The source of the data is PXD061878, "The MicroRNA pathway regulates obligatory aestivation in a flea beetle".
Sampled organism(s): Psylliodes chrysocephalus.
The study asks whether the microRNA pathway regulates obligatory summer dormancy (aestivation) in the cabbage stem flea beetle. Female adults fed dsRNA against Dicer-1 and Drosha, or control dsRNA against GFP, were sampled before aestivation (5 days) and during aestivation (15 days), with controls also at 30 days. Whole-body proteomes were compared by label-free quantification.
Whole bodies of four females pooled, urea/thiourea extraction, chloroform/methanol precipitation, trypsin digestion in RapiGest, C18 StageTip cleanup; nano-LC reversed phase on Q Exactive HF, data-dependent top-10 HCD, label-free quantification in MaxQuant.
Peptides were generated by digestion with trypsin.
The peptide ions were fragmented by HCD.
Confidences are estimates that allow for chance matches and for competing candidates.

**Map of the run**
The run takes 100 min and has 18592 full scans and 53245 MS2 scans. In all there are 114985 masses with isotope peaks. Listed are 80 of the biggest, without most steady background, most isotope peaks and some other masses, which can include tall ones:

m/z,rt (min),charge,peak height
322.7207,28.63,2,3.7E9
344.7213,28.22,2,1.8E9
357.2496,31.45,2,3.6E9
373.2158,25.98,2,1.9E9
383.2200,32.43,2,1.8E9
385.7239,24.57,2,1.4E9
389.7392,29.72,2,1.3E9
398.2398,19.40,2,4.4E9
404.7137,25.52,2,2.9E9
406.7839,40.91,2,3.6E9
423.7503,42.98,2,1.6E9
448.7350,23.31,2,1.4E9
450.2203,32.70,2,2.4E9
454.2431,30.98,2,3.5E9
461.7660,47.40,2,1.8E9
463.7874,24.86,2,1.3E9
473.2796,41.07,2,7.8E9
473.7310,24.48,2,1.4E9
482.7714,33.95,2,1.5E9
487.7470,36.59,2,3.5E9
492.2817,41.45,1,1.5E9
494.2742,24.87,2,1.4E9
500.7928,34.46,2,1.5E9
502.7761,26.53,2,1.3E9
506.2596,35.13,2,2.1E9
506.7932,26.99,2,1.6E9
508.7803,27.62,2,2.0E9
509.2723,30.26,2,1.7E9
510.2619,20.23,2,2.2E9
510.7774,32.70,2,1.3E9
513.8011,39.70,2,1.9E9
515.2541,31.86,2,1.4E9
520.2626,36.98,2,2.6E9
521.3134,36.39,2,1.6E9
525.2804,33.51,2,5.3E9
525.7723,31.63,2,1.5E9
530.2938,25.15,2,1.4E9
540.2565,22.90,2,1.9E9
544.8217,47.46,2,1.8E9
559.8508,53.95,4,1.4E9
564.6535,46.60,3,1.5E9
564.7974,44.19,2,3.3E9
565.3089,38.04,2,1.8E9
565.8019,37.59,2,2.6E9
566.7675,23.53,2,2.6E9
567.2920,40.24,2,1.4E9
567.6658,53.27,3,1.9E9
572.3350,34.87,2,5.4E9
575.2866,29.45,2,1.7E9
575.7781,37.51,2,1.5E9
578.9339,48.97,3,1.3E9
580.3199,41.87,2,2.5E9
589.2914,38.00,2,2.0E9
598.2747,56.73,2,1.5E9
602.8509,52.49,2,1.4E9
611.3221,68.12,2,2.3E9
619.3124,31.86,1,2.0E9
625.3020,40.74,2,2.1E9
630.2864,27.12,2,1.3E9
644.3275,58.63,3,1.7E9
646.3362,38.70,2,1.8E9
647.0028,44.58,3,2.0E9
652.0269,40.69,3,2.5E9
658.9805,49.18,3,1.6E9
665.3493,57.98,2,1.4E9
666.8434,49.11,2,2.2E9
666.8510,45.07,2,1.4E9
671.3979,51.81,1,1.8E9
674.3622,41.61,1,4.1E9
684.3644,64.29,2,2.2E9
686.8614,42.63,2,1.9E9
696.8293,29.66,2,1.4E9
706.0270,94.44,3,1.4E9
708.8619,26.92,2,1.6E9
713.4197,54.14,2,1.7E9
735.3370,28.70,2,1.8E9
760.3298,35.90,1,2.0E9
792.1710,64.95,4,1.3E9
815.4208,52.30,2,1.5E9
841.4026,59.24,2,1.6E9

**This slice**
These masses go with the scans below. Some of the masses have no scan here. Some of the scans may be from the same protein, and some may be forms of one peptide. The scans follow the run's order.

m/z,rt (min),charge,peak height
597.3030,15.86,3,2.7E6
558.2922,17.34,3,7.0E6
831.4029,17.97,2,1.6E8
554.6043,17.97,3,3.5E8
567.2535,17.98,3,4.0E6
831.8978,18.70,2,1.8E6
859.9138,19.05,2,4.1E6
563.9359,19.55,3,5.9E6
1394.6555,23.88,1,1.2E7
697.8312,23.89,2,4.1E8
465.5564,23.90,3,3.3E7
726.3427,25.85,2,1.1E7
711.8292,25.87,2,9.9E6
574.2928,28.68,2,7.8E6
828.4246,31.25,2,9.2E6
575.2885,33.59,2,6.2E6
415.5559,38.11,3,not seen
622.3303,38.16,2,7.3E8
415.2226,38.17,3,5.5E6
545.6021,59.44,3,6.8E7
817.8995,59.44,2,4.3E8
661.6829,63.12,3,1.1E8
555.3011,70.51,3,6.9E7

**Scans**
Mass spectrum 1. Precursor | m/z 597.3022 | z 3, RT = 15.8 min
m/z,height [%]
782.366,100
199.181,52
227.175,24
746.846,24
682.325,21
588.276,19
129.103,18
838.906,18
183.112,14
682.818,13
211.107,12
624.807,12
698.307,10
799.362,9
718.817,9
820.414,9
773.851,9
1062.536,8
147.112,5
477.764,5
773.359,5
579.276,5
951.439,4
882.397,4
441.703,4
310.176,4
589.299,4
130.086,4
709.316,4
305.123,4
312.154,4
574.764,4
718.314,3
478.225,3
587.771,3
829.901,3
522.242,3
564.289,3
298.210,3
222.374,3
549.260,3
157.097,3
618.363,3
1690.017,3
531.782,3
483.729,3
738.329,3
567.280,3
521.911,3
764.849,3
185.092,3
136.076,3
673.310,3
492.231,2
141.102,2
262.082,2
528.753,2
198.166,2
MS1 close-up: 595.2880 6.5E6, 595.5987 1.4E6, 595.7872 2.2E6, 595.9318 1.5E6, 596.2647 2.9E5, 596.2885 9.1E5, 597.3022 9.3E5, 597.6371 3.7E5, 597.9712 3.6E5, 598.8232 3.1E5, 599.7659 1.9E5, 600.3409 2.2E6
Peak identities: 147.112: y1, 618.363: y5, 820.414: y7, 531.782: y9++, 589.299: y10++, 624.807: y11++, 682.325: y12++, 746.846: y13++, 782.366: y14++, 521.911: y14+++, 838.906: y15++, 227.175: b2, 298.210: b3, 129.103: y1-H2O, 130.086: y1-NH3, 673.310: y12-H2O++, 738.329: y13-NH3++, 773.359: y14-H2O++, 773.851: y14-NH3++, 829.901: y15-H2O++, 199.181: a2, 522.242: y14+++ isotope
Leading candidate: LLAEDADNKSDEVSRK [0.99]
Source protein: Tropomyosin (PSYICH_LOCUS13360, A0A9P0GL25)

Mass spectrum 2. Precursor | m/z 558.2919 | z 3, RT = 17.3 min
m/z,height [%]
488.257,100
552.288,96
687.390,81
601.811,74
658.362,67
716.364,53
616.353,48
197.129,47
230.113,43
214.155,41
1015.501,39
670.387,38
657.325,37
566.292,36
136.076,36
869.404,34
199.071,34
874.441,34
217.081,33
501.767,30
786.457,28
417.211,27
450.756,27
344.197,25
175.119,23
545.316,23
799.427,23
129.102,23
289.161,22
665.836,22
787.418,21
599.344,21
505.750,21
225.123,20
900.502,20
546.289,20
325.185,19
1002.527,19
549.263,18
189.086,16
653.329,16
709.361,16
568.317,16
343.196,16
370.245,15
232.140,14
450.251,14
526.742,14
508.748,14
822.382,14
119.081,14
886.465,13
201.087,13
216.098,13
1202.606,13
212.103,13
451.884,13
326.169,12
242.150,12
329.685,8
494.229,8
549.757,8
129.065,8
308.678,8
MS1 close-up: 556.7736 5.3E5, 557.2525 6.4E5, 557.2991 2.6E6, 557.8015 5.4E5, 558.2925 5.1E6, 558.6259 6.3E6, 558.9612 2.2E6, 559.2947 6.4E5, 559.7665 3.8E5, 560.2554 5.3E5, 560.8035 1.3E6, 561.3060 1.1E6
Peak identities: 545.316: y4, 616.353: y5, 308.678: y5++, 687.390: y6, 344.197: y6++, 786.457: y7, 1002.527: y9, 501.767: y9++, 566.292: y10++, 1202.606: y11, 601.811: y11++, 665.836: y12++, 716.364: y13++, 242.150: b2, 343.196: b3, 129.102: y1-H2O, 657.325: y12-NH3++, 225.123: b2-NH3, 325.185: b3-H2O, 326.169: b3-NH3, 653.329: b6-H2O, 869.404: b8-H2O, 214.155: a2, 552.288: prec-H2O+++, 189.086: int(ES-CO), 199.071: int(ES-H2O), 201.087: int(AE), 212.103: int(TQ-H2O), 217.081: int(ES), 230.113: int(TQ)
Leading candidate: QLTQAESEVAAQNRK [0.99]
Source protein: Tropomyosin (PSYICH_LOCUS13360, A0A9P0GL25)

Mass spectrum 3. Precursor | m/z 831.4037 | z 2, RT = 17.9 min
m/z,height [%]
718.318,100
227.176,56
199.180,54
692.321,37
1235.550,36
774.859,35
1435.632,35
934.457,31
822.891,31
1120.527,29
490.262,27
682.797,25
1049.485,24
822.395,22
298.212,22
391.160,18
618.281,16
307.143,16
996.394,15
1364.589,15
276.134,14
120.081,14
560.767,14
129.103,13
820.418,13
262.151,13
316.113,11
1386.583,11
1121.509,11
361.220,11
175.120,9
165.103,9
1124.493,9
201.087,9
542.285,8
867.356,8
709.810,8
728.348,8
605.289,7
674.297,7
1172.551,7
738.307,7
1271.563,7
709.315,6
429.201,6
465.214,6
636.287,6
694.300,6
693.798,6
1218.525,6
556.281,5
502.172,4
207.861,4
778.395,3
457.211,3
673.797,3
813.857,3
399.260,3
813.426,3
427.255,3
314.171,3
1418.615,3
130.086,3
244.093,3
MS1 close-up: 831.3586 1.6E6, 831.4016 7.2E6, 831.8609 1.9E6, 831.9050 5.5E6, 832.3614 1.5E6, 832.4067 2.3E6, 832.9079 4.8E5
Relative to scan 1, this peptide measures about 128.09 Da lighter. The peaks in common include scan 1's b2 and b3. Shifted by that mass, divided by the ion's charge: scan 1's y5 to 490.262 (y4 here), y7 to 692.321 (y6 here), y11++ to 560.767 (y10++ here), y12++ to 618.281 (y11++ here), y13++ to 682.797 (y12++ here).
Peak identities: 175.120: y1, 262.151: y2, 361.220: y3, 490.262: y4, 605.289: y5, 692.321: y6, 820.418: y7, 934.457: y8, 1049.485: y9, 1120.527: y10, 560.767: y10++, 1235.550: y11, 618.281: y11++, 1364.589: y12, 682.797: y12++, 1435.632: y13, 718.318: y13++, 774.859: y14++, 227.176: b2, 298.212: b3, 427.255: b4, 542.285: b5, 728.348: b7, 1172.551: b11, 1218.525: y11-NH3, 673.797: y12-H2O++, 1418.615: y13-NH3, 709.315: y13-H2O++, 709.810: y13-NH3++, 199.180: a2, 399.260: a4, 822.395: prec-H2O++, 822.891: prec-NH3++, 201.087: int(AE), 314.171: int(LAE), 316.113: int(AED), 429.201: int(LAED)
Leading candidate: LLAEDADNKSDEVSR [0.99]
Source protein: Tropomyosin (PSYICH_LOCUS13360, A0A9P0GL25)

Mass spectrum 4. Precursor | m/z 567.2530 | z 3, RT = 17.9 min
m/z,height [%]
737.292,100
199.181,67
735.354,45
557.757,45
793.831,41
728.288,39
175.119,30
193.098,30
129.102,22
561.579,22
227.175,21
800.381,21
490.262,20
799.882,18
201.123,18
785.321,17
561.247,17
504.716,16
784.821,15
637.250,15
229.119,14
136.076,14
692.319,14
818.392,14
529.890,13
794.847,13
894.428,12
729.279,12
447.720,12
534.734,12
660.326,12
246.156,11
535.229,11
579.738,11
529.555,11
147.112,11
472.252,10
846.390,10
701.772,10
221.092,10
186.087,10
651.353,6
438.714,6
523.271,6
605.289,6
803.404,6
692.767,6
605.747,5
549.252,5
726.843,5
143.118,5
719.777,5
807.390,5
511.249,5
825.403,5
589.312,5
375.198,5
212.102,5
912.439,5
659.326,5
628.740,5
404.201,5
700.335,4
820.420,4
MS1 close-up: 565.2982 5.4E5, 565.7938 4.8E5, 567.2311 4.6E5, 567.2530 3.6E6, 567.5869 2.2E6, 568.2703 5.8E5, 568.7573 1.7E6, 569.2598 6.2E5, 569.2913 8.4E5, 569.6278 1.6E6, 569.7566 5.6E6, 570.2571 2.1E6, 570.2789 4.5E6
Compared with scan 3, the neutral mass is about 37.94 Da heavier. Shared peaks include that scan's b2, y1, y4, y5, y6 and y7. Shifted by that mass, divided by the ion's charge: that scan's y10++ to 579.738, y11++ to 637.250, y12++ to 701.772, y13++ to 737.292, y14++ to 793.831.
Peak identities: 175.119: y1, 490.262: y4, 605.289: y5, 692.319: y6, 820.420: y7, 579.738: y10++, 637.250: y11++, 701.772: y12++, 737.292: y13++, 793.831: y14++, 529.555: y14+++, 227.175: b2, 504.716: b9++, 605.747: b11++, 472.252: y4-H2O, 628.740: y11-NH3++, 692.767: y12-H2O++, 728.288: y13-H2O++, 784.821: y14-H2O++, 785.321: y14-NH3++, 199.181: a2, 561.247: prec-H2O+++, 561.579: prec-NH3+++, 201.123: int(EV-CO), 229.119: int(EV), 529.890: y14+++ isotope
Leading candidate: LLAEDADNKSDEVSR with a calcium ion in place of two protons (+37.947 Da) (unlocalised) [0.90]
Source protein: Tropomyosin (PSYICH_LOCUS13360, A0A9P0GL25)

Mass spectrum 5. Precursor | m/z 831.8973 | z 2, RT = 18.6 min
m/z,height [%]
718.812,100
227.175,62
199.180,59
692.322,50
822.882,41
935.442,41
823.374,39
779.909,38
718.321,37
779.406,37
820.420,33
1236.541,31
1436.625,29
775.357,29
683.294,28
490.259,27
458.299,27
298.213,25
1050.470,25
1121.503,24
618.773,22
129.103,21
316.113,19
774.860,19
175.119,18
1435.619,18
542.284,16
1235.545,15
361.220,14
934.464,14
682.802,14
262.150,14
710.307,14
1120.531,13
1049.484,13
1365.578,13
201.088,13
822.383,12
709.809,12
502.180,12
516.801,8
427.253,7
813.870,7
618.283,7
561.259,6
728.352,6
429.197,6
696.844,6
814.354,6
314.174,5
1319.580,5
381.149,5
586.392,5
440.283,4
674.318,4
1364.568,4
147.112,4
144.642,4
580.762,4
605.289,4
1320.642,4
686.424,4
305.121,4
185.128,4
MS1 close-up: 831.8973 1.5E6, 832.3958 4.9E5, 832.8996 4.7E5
Against scan 3, the neutral mass is about 0.99 Da heavier. Shared peaks include scan 3's b7, y1, y2, y3, y4, y5, y6 and y7. Shifted by that mass, divided by the ion's charge: that scan's y8 to 935.442, y9 to 1050.470, y10 to 1121.503, y10++ to 561.259, y11 to 1236.541.
Peak identities: 175.119: y1, 262.150: y2, 361.220: y3, 490.259: y4, 605.289: y5, 692.322: y6, 820.420: y7, 935.442: y8, 1050.470: y9, 1121.503: y10, 561.259: y10++, 1236.541: y11, 618.773: y11++, 1365.578: y12, 683.294: y12++, 1436.625: y13, 718.812: y13++, 775.357: y14++, 227.175: b2, 298.213: b3, 427.253: b4, 542.284: b5, 728.352: b7, 674.318: y6-H2O, 709.809: y13-H2O++, 710.307: y13-NH3++, 199.180: a2, 822.882: prec-H2O++, 823.374: prec-NH3++, 185.128: int(LA), 201.088: int(AE), 314.174: int(LAE), 316.113: int(AED), 429.197: int(LAED)
Leading candidate: LLAEDADN(deam)KSDEVSR [0.99]
Source protein: Tropomyosin (PSYICH_LOCUS13360, A0A9P0GL25)

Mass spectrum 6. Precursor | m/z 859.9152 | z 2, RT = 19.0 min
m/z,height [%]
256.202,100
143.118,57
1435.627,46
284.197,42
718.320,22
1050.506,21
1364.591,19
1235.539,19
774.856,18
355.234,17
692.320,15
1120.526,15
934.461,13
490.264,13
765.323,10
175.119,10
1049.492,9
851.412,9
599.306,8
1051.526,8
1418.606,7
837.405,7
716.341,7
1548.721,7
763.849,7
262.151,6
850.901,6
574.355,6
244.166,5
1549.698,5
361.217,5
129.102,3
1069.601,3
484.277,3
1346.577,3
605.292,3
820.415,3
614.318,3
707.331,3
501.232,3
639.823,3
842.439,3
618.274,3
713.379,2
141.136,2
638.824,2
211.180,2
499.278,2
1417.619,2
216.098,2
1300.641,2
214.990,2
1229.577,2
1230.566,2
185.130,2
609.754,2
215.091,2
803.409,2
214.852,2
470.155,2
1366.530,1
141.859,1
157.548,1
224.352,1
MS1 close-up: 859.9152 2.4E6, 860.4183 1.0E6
Relative to scan 3, the neutral mass is about 57.02 Da heavier. Recurring here: scan 3's y9, y10, y11, y11++, y12, y13, y13++ and y14++. Shifted by that mass: that scan's b2 to 284.197, b3 to 355.234, b4 to 484.277, b5 to 599.306, b11 to 1229.577.
Peak identities: 175.119: y1, 262.151: y2, 361.217: y3, 490.264: y4, 605.292: y5, 692.320: y6, 820.415: y7, 934.461: y8, 1049.492: y9, 1120.526: y10, 1235.539: y11, 618.274: y11++, 1364.591: y12, 1435.627: y13, 718.320: y13++, 1548.721: y14, 774.856: y14++, 284.197: b2, 355.234: b3, 484.277: b4, 599.306: b5, 1229.577: b11, 1346.577: y12-H2O, 1417.619: y13-H2O, 1418.606: y13-NH3, 763.849: b14-H2O++, 143.118: a1, 256.202: a2, 850.901: prec-H2O++, 851.412: prec-NH3++, 185.130: int(LA)
Leading candidate: (cam)-LLAEDADNKSDEVSR [0.80]; or something unlisted [0.20]
Source protein: Tropomyosin (PSYICH_LOCUS13360, A0A9P0GL25), if the peptide is right

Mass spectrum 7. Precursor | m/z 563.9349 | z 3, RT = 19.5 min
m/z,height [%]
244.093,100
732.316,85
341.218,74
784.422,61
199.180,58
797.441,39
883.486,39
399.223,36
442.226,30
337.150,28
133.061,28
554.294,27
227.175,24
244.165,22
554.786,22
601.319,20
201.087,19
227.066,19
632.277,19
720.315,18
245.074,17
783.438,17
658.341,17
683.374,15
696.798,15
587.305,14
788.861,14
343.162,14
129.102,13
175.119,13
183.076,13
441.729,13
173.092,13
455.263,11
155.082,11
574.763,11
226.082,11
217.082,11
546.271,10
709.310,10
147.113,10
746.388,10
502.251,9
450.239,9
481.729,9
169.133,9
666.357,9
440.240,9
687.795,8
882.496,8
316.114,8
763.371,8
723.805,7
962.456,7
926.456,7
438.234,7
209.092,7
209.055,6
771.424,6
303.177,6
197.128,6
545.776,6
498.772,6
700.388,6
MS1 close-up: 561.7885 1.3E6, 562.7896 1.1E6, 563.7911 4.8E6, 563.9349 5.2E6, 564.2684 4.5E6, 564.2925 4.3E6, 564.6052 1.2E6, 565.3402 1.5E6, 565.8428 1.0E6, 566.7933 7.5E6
Peak identities: 175.119: y1, 720.315: y6, 962.456: y8, 481.729: y8++, 574.763: y10++, 632.277: y11++, 696.798: y12++, 732.316: y13++, 788.861: y14++, 227.175: b2, 687.795: y12-H2O++, 723.805: y13-NH3++, 199.180: a2, 316.114: int(AED)
Leading candidate: LLAEDADNKS(fo)DEVSR [0.45]; or LLAEDADNKSDEVS(fo)R [0.45]; or something unlisted [0.10]
The fragments leave the site open.
Source protein: Tropomyosin (PSYICH_LOCUS13360, A0A9P0GL25)

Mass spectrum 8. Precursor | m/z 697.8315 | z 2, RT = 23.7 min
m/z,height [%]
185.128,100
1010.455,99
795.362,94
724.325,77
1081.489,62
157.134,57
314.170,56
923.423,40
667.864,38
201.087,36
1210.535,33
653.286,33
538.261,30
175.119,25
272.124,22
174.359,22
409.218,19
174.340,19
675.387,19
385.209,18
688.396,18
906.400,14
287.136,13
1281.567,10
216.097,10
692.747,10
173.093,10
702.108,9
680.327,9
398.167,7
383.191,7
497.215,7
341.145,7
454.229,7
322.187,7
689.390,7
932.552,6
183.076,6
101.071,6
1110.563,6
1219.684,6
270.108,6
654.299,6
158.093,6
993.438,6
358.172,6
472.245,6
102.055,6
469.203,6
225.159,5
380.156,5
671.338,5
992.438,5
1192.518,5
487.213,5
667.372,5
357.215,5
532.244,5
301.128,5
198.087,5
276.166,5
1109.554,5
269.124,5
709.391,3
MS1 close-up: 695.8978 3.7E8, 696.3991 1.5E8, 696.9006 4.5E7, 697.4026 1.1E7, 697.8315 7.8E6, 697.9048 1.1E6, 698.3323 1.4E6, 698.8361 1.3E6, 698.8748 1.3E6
Peak identities: 175.119: y1, 322.187: y2, 409.218: y3, 538.261: y4, 653.286: y5, 724.325: y6, 795.362: y7, 923.423: y8, 1010.455: y9, 1081.489: y10, 1210.535: y11, 1281.567: y12, 185.128: b2, 314.170: b3, 385.209: b4, 472.245: b5, 671.338: b7, 158.093: y1-NH3, 906.400: y8-NH3, 992.438: y9-H2O, 993.438: y9-NH3, 497.215: y9-NH3++, 532.244: y10-H2O++, 1192.518: y11-H2O, 454.229: b5-H2O, 157.134: a2, 357.215: a4, 173.093: int(AE-CO), 183.076: int(AE-H2O), 198.087: int(SQ-H2O), 201.087: int(AE), 216.097: int(SQ), 269.124: int(ASQ-H2O), 272.124: int(AEA), 287.136: int(ASQ), 358.172: int(ASQA), 101.071: immonium Q, 102.055: immonium E
Leading candidate: LAEASQAADESFR [0.99]
Source protein: Tropomyosin (PSYICH_LOCUS13360, A0A9P0GL25)

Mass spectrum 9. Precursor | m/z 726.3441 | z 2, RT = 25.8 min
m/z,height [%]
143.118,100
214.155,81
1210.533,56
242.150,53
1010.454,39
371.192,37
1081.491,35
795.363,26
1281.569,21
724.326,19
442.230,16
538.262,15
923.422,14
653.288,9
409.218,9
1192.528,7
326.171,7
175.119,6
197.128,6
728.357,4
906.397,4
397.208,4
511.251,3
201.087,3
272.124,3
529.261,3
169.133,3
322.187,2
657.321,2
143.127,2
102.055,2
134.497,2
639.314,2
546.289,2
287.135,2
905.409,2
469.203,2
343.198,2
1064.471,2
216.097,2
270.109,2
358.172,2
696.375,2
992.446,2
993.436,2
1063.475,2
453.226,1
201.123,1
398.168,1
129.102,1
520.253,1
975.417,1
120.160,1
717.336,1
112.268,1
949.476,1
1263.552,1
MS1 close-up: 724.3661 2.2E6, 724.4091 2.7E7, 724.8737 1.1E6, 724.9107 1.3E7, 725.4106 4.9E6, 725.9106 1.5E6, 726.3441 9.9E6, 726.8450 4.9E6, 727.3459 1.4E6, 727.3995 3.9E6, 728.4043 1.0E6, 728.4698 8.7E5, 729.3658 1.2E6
Compared with scan 8, the neutral mass is about 57.03 Da heavier. Recurring here: scan 8's y5, y6, y7, y8, y9, y10, y11 and y12. Moved by the same mass: that scan's b2 to 242.150, b3 to 371.192, b4 to 442.230, b5 to 529.261, b7 to 728.357.
Peak identities: 175.119: y1, 322.187: y2, 409.218: y3, 538.262: y4, 653.288: y5, 724.326: y6, 795.363: y7, 923.422: y8, 1010.454: y9, 1081.491: y10, 1210.533: y11, 1281.569: y12, 242.150: b2, 371.192: b3, 442.230: b4, 529.261: b5, 657.321: b6, 728.357: b7, 520.253: y4-H2O, 905.409: y8-H2O, 906.397: y8-NH3, 992.446: y9-H2O, 1063.475: y10-H2O, 1064.471: y10-NH3, 1192.528: y11-H2O, 1263.552: y12-H2O, 511.251: b5-H2O, 639.314: b6-H2O, 143.118: a1, 214.155: a2, 343.198: a3, 717.336: prec-H2O++, 201.087: int(AE), 216.097: int(SQ), 272.124: int(AEA), 287.135: int(ASQ), 358.172: int(ASQA), 102.055: immonium E
Leading candidate: (cam)-LAEASQAADESFR [0.85]; or something unlisted [0.15]
Source protein: Tropomyosin (PSYICH_LOCUS13360, A0A9P0GL25)

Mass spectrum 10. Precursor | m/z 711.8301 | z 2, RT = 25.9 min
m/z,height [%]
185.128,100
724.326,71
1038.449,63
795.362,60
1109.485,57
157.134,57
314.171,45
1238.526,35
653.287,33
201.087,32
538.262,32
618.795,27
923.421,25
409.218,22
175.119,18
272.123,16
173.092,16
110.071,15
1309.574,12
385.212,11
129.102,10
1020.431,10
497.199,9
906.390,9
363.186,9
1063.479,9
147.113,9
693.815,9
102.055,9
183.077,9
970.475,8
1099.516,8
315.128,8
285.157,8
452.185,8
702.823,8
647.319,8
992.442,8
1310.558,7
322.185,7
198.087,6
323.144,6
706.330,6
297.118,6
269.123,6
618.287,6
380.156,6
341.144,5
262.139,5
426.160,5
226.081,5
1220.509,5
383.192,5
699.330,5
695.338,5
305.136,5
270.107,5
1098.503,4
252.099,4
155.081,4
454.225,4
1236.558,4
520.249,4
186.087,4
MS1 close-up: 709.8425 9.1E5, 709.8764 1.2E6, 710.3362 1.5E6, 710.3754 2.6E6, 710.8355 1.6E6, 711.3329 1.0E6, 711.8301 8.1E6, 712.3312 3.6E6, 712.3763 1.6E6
Against scan 8, this peptide measures about 28.00 Da heavier. Recurring here: scan 8's y1, y2, y3, y4, y5, y6, y7 and y8. Moved by the same mass: scan 8's b7 to 699.330, y9 to 1038.449, y10 to 1109.485, y11 to 1238.526, y12 to 1309.574.
Peak identities: 175.119: y1, 322.185: y2, 409.218: y3, 538.262: y4, 653.287: y5, 724.326: y6, 795.362: y7, 923.421: y8, 1038.449: y9, 1109.485: y10, 1238.526: y11, 1309.574: y12, 185.128: b2, 314.171: b3, 385.212: b4, 699.330: b7, 520.249: y4-H2O, 906.390: y8-NH3, 1020.431: y9-H2O, 1220.509: y11-H2O, 157.134: a2, 702.823: prec-H2O++, 173.092: int(AE-CO), 183.077: int(AE-H2O), 201.087: int(AE), 272.123: int(AEA), 297.118: int(AS(fo)Q-H2O), 315.128: int(AS(fo)Q), 102.055: immonium E
Leading candidate: LAEAS(fo)QAADESFR [0.90]
Source protein: Tropomyosin (PSYICH_LOCUS13360, A0A9P0GL25)

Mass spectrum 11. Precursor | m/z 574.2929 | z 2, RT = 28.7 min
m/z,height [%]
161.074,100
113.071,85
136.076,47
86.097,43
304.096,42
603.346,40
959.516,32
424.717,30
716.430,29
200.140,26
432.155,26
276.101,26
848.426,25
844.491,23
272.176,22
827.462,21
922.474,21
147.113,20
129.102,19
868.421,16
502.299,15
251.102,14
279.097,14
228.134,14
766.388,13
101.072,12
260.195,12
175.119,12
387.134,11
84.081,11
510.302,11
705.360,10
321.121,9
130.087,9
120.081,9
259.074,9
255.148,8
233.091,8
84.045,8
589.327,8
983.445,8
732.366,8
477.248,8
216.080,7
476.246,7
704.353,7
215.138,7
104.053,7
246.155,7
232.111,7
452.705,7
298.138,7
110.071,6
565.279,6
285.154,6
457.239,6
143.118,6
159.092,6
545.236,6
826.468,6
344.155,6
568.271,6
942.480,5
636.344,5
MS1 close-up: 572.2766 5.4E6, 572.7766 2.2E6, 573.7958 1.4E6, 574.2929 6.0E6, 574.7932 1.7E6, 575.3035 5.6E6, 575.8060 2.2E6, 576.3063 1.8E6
Peak identities: 147.113: y1, 260.195: y2, 502.299: y4, 603.346: y5, 716.430: y6, 844.491: y7, 959.516: y8, 304.096: b2, 432.155: b3, 545.236: b4, 129.102: y1-H2O, 130.087: y1-NH3, 827.462: y7-NH3, 161.074: a1, 276.101: a2, 215.138: int(LT), 344.155: int(TNQ), 457.239: int(QLTN), 84.045: immonium Q-NH3, 84.081: immonium K-NH3, 86.097: immonium L/I, 101.072: immonium Q, 104.053: immonium M
Leading candidate: (cam)-MDQLTNQLK [0.85]; or something unlisted [0.15]
Source protein: Tropomyosin (PSYICH_LOCUS13360, A0A9P0GL25)

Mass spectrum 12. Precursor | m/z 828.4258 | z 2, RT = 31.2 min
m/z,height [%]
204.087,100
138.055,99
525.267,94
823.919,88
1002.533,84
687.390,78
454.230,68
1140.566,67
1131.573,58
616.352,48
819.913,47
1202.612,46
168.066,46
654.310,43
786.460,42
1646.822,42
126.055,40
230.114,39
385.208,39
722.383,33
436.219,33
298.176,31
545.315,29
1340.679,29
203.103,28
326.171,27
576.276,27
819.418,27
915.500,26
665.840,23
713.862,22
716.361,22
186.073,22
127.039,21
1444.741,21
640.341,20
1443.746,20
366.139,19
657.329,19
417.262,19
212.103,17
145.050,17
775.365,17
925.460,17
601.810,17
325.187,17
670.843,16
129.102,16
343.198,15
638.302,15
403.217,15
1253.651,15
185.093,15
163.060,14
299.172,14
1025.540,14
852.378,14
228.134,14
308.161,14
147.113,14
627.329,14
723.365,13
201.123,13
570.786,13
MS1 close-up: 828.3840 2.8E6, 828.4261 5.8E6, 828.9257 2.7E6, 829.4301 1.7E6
Against scan 2, this peptide measures about 17.02 Da lighter. The peaks in common include scan 2's y5, y6, y7, y9, y11, y11++, y12++ and y13++. Shifted by that mass: scan 2's b3 to 326.171.
Peak identities: 147.113: y1, 545.315: y4, 616.352: y5, 687.390: y6, 786.460: y7, 915.500: y8, 1002.533: y9, 1131.573: y10, 1202.612: y11, 601.810: y11++, 665.840: y12++, 716.361: y13++, 326.171: b3, 454.230: b4, 525.267: b5, 654.310: b6, 129.102: y1-H2O, 657.329: y12-NH3++, 308.161: b3-H2O, 436.219: b4-H2O, 852.378: b8-H2O, 298.176: a3, 819.418: prec-H2O++, 819.913: prec-NH3++, 212.103: int(TQ-H2O), 230.114: int(TQ), 325.187: int(LTQ-H2O), 343.198: int(LTQ)
Leading candidate: (pyro)-QLTQAESEVAAQNRK [0.90]
Source protein: Tropomyosin (PSYICH_LOCUS13360, A0A9P0GL25)

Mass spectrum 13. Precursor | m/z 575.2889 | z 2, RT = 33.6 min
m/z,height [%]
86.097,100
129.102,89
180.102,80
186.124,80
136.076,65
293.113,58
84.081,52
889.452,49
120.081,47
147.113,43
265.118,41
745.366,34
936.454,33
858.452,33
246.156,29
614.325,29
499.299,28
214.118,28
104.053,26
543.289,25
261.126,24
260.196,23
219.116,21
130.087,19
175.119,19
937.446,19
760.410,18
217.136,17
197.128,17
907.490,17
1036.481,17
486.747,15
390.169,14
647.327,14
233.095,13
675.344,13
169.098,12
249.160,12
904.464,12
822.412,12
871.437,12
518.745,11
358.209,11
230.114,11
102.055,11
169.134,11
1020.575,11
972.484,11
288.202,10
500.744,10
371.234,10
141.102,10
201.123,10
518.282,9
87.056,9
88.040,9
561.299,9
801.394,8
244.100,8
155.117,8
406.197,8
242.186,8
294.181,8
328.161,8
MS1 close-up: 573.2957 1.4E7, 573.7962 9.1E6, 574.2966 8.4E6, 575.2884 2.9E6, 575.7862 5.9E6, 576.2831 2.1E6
Peak identities: 147.113: y1, 260.196: y2, 518.282: y4, 647.327: y5, 760.410: y6, 889.452: y7, 1036.481: y8, 518.745: y8++, 261.126: b2, 390.169: b3, 129.102: y1-H2O, 130.087: y1-NH3, 242.186: y2-H2O, 371.234: y3-H2O, 871.437: y7-H2O, 972.484: y8-CH4SO, 486.747: y8-CH4SO++, 197.128: b2-CH4SO, 543.289: prec-CH4SO++, 84.081: immonium K-NH3, 86.097: immonium L/I, 102.055: immonium E, 104.053: immonium M
Leading candidate: IM(ox)ELEEELK [0.99]
Source protein: Tropomyosin (PSYICH_LOCUS13360, A0A9P0GL25)

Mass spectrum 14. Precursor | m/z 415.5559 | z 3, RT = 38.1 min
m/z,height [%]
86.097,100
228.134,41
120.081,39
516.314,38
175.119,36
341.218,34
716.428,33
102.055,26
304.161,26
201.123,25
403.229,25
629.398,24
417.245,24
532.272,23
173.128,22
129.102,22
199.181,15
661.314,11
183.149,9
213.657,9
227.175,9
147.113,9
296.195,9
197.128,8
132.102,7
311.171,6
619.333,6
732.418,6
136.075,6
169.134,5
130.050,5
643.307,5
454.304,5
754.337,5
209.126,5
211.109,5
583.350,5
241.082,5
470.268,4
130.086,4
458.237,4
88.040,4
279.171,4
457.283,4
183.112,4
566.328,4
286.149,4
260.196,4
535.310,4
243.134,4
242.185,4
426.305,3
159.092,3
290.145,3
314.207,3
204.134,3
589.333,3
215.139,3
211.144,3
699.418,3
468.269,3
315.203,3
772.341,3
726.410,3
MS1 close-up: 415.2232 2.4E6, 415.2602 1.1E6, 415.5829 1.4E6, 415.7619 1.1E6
Peak identities: 175.119: y1, 304.161: y2, 417.245: y3, 209.126: y3++, 532.272: y4, 661.314: y5, 228.134: b2, 341.218: b3, 454.304: b4, 583.350: b5, 286.149: y2-H2O, 643.307: y5-H2O, 772.341: y6-H2O, 211.109: b2-NH3, 426.305: a4, 199.181: int(LI-CO), 215.139: int(IE-CO), 227.175: int(LI), 243.134: int(IE), 86.097: immonium L/I, 88.040: immonium D, 102.055: immonium E
Leading candidate: VQLIEEDLER picked at isotope +1 [0.99]
Source protein: Tropomyosin (PSYICH_LOCUS13360, A0A9P0GL25)

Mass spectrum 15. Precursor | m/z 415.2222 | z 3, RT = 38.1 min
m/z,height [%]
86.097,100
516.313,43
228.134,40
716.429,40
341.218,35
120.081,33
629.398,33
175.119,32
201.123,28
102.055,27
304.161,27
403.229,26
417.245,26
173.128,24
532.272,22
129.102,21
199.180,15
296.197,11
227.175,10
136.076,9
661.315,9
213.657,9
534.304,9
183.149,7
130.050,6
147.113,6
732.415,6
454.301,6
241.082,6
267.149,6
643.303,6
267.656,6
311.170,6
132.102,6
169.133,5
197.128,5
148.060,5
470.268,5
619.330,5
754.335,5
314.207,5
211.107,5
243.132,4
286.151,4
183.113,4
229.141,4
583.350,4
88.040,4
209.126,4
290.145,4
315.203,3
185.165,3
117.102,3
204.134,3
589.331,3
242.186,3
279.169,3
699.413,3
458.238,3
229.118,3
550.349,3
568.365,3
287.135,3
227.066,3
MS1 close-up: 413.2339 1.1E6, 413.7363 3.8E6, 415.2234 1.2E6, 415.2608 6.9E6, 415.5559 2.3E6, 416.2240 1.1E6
Peak identities: 175.119: y1, 304.161: y2, 417.245: y3, 209.126: y3++, 532.272: y4, 661.315: y5, 228.134: b2, 341.218: b3, 454.301: b4, 583.350: b5, 286.151: y2-H2O, 287.135: y2-NH3, 643.303: y5-H2O, 211.107: b2-NH3, 86.097: immonium L/I, 88.040: immonium D, 102.055: immonium E
Leading candidate: VQLIEEDLER [0.99]
Source protein: Tropomyosin (PSYICH_LOCUS13360, A0A9P0GL25)

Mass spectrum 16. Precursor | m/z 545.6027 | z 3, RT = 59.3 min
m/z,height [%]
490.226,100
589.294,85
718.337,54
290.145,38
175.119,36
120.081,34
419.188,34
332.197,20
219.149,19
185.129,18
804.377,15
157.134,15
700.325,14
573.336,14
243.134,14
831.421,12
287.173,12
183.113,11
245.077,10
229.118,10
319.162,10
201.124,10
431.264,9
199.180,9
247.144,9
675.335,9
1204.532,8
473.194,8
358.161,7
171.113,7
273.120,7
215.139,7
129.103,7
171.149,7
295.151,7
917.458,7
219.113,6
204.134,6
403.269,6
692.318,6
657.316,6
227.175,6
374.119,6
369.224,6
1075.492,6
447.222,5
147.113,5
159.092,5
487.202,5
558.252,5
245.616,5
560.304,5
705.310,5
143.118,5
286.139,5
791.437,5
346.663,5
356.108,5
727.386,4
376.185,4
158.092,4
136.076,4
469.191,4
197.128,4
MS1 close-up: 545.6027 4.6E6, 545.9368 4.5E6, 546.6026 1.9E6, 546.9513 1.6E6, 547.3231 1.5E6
Peak identities: 175.119: y1, 290.145: y2, 419.188: y3, 490.226: y4, 245.616: y4++, 589.294: y5, 295.151: y5++, 718.337: y6, 831.421: y7, 1075.492: y9, 1204.532: y10, 185.129: b2, 332.197: b3, 431.264: b4, 560.304: b5, 675.335: b6, 804.377: b7, 917.458: b8, 158.092: y1-NH3, 273.120: y2-NH3, 700.325: y6-H2O, 157.134: a2, 403.269: a4, 143.118: int(VA-CO), 171.113: int(VA), 201.124: int(VE-CO), 215.139: int(EL-CO), 219.113: int(AF), 219.149: int(FV-CO), 229.118: int(VE), 243.134: int(EL), 245.077: int(ED), 247.144: int(FV), 356.108: int(EDE-H2O), 358.161: int(DEL), 374.119: int(EDE), 376.185: int(FVE), 447.222: int(AFVE), 487.202: int(EDEL), 120.081: immonium F
Leading candidate: LAFVEDELEVAEDR [0.99]
Source protein: Tropomyosin (PSYICH_LOCUS13360, A0A9P0GL25)

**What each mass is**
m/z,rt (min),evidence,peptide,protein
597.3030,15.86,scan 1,LLAEDADNKSDEVSRK,Tropomyosin (A0A9P0GL25)
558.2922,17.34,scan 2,QLTQAESEVAAQNRK,Tropomyosin (A0A9P0GL25)
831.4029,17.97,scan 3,LLAEDADNKSDEVSR,Tropomyosin (A0A9P0GL25)
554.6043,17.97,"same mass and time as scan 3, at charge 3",LLAEDADNKSDEVSR,Tropomyosin (A0A9P0GL25)
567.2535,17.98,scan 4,LLAEDADNKSDEVSR with a calcium ion in place of two protons (+37.947 Da) (unlocalised),Tropomyosin (A0A9P0GL25)
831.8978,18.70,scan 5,LLAEDADN(deam)KSDEVSR,Tropomyosin (A0A9P0GL25)
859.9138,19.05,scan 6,(cam)-LLAEDADNKSDEVSR (uncertain),"Tropomyosin (A0A9P0GL25), if the peptide is right"
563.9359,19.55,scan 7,LLAEDADNKS(fo)DEVSR (site uncertain),Tropomyosin (A0A9P0GL25)
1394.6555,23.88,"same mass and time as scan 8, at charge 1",LAEASQAADESFR,Tropomyosin (A0A9P0GL25)
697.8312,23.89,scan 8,LAEASQAADESFR,Tropomyosin (A0A9P0GL25)
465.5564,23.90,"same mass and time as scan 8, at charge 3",LAEASQAADESFR,Tropomyosin (A0A9P0GL25)
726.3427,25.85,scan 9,(cam)-LAEASQAADESFR,Tropomyosin (A0A9P0GL25)
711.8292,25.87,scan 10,LAEAS(fo)QAADESFR,Tropomyosin (A0A9P0GL25)
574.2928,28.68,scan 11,(cam)-MDQLTNQLK,Tropomyosin (A0A9P0GL25)
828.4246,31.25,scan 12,(pyro)-QLTQAESEVAAQNRK,Tropomyosin (A0A9P0GL25)
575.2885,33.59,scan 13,IM(ox)ELEEELK,Tropomyosin (A0A9P0GL25)
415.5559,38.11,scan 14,VQLIEEDLER picked at isotope +1,Tropomyosin (A0A9P0GL25)
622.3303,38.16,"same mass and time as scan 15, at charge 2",VQLIEEDLER,Tropomyosin (A0A9P0GL25)
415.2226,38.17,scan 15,VQLIEEDLER,Tropomyosin (A0A9P0GL25)
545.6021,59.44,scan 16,LAFVEDELEVAEDR,Tropomyosin (A0A9P0GL25)
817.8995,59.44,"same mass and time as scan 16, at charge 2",LAFVEDELEVAEDR,Tropomyosin (A0A9P0GL25)
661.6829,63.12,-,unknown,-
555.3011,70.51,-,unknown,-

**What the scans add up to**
- Scans 1, 2, 3, 4, 5, 7, 8, 9, 10, 11, 12, 13, 14, 15 and 16: 8 peptides of Tropomyosin (PSYICH_LOCUS13360, A0A9P0GL25). These scans cover residues 77-101, 113-125, 141-149, 153-182 and 190-198 of its 284 residues. Scan 6 may belong here too.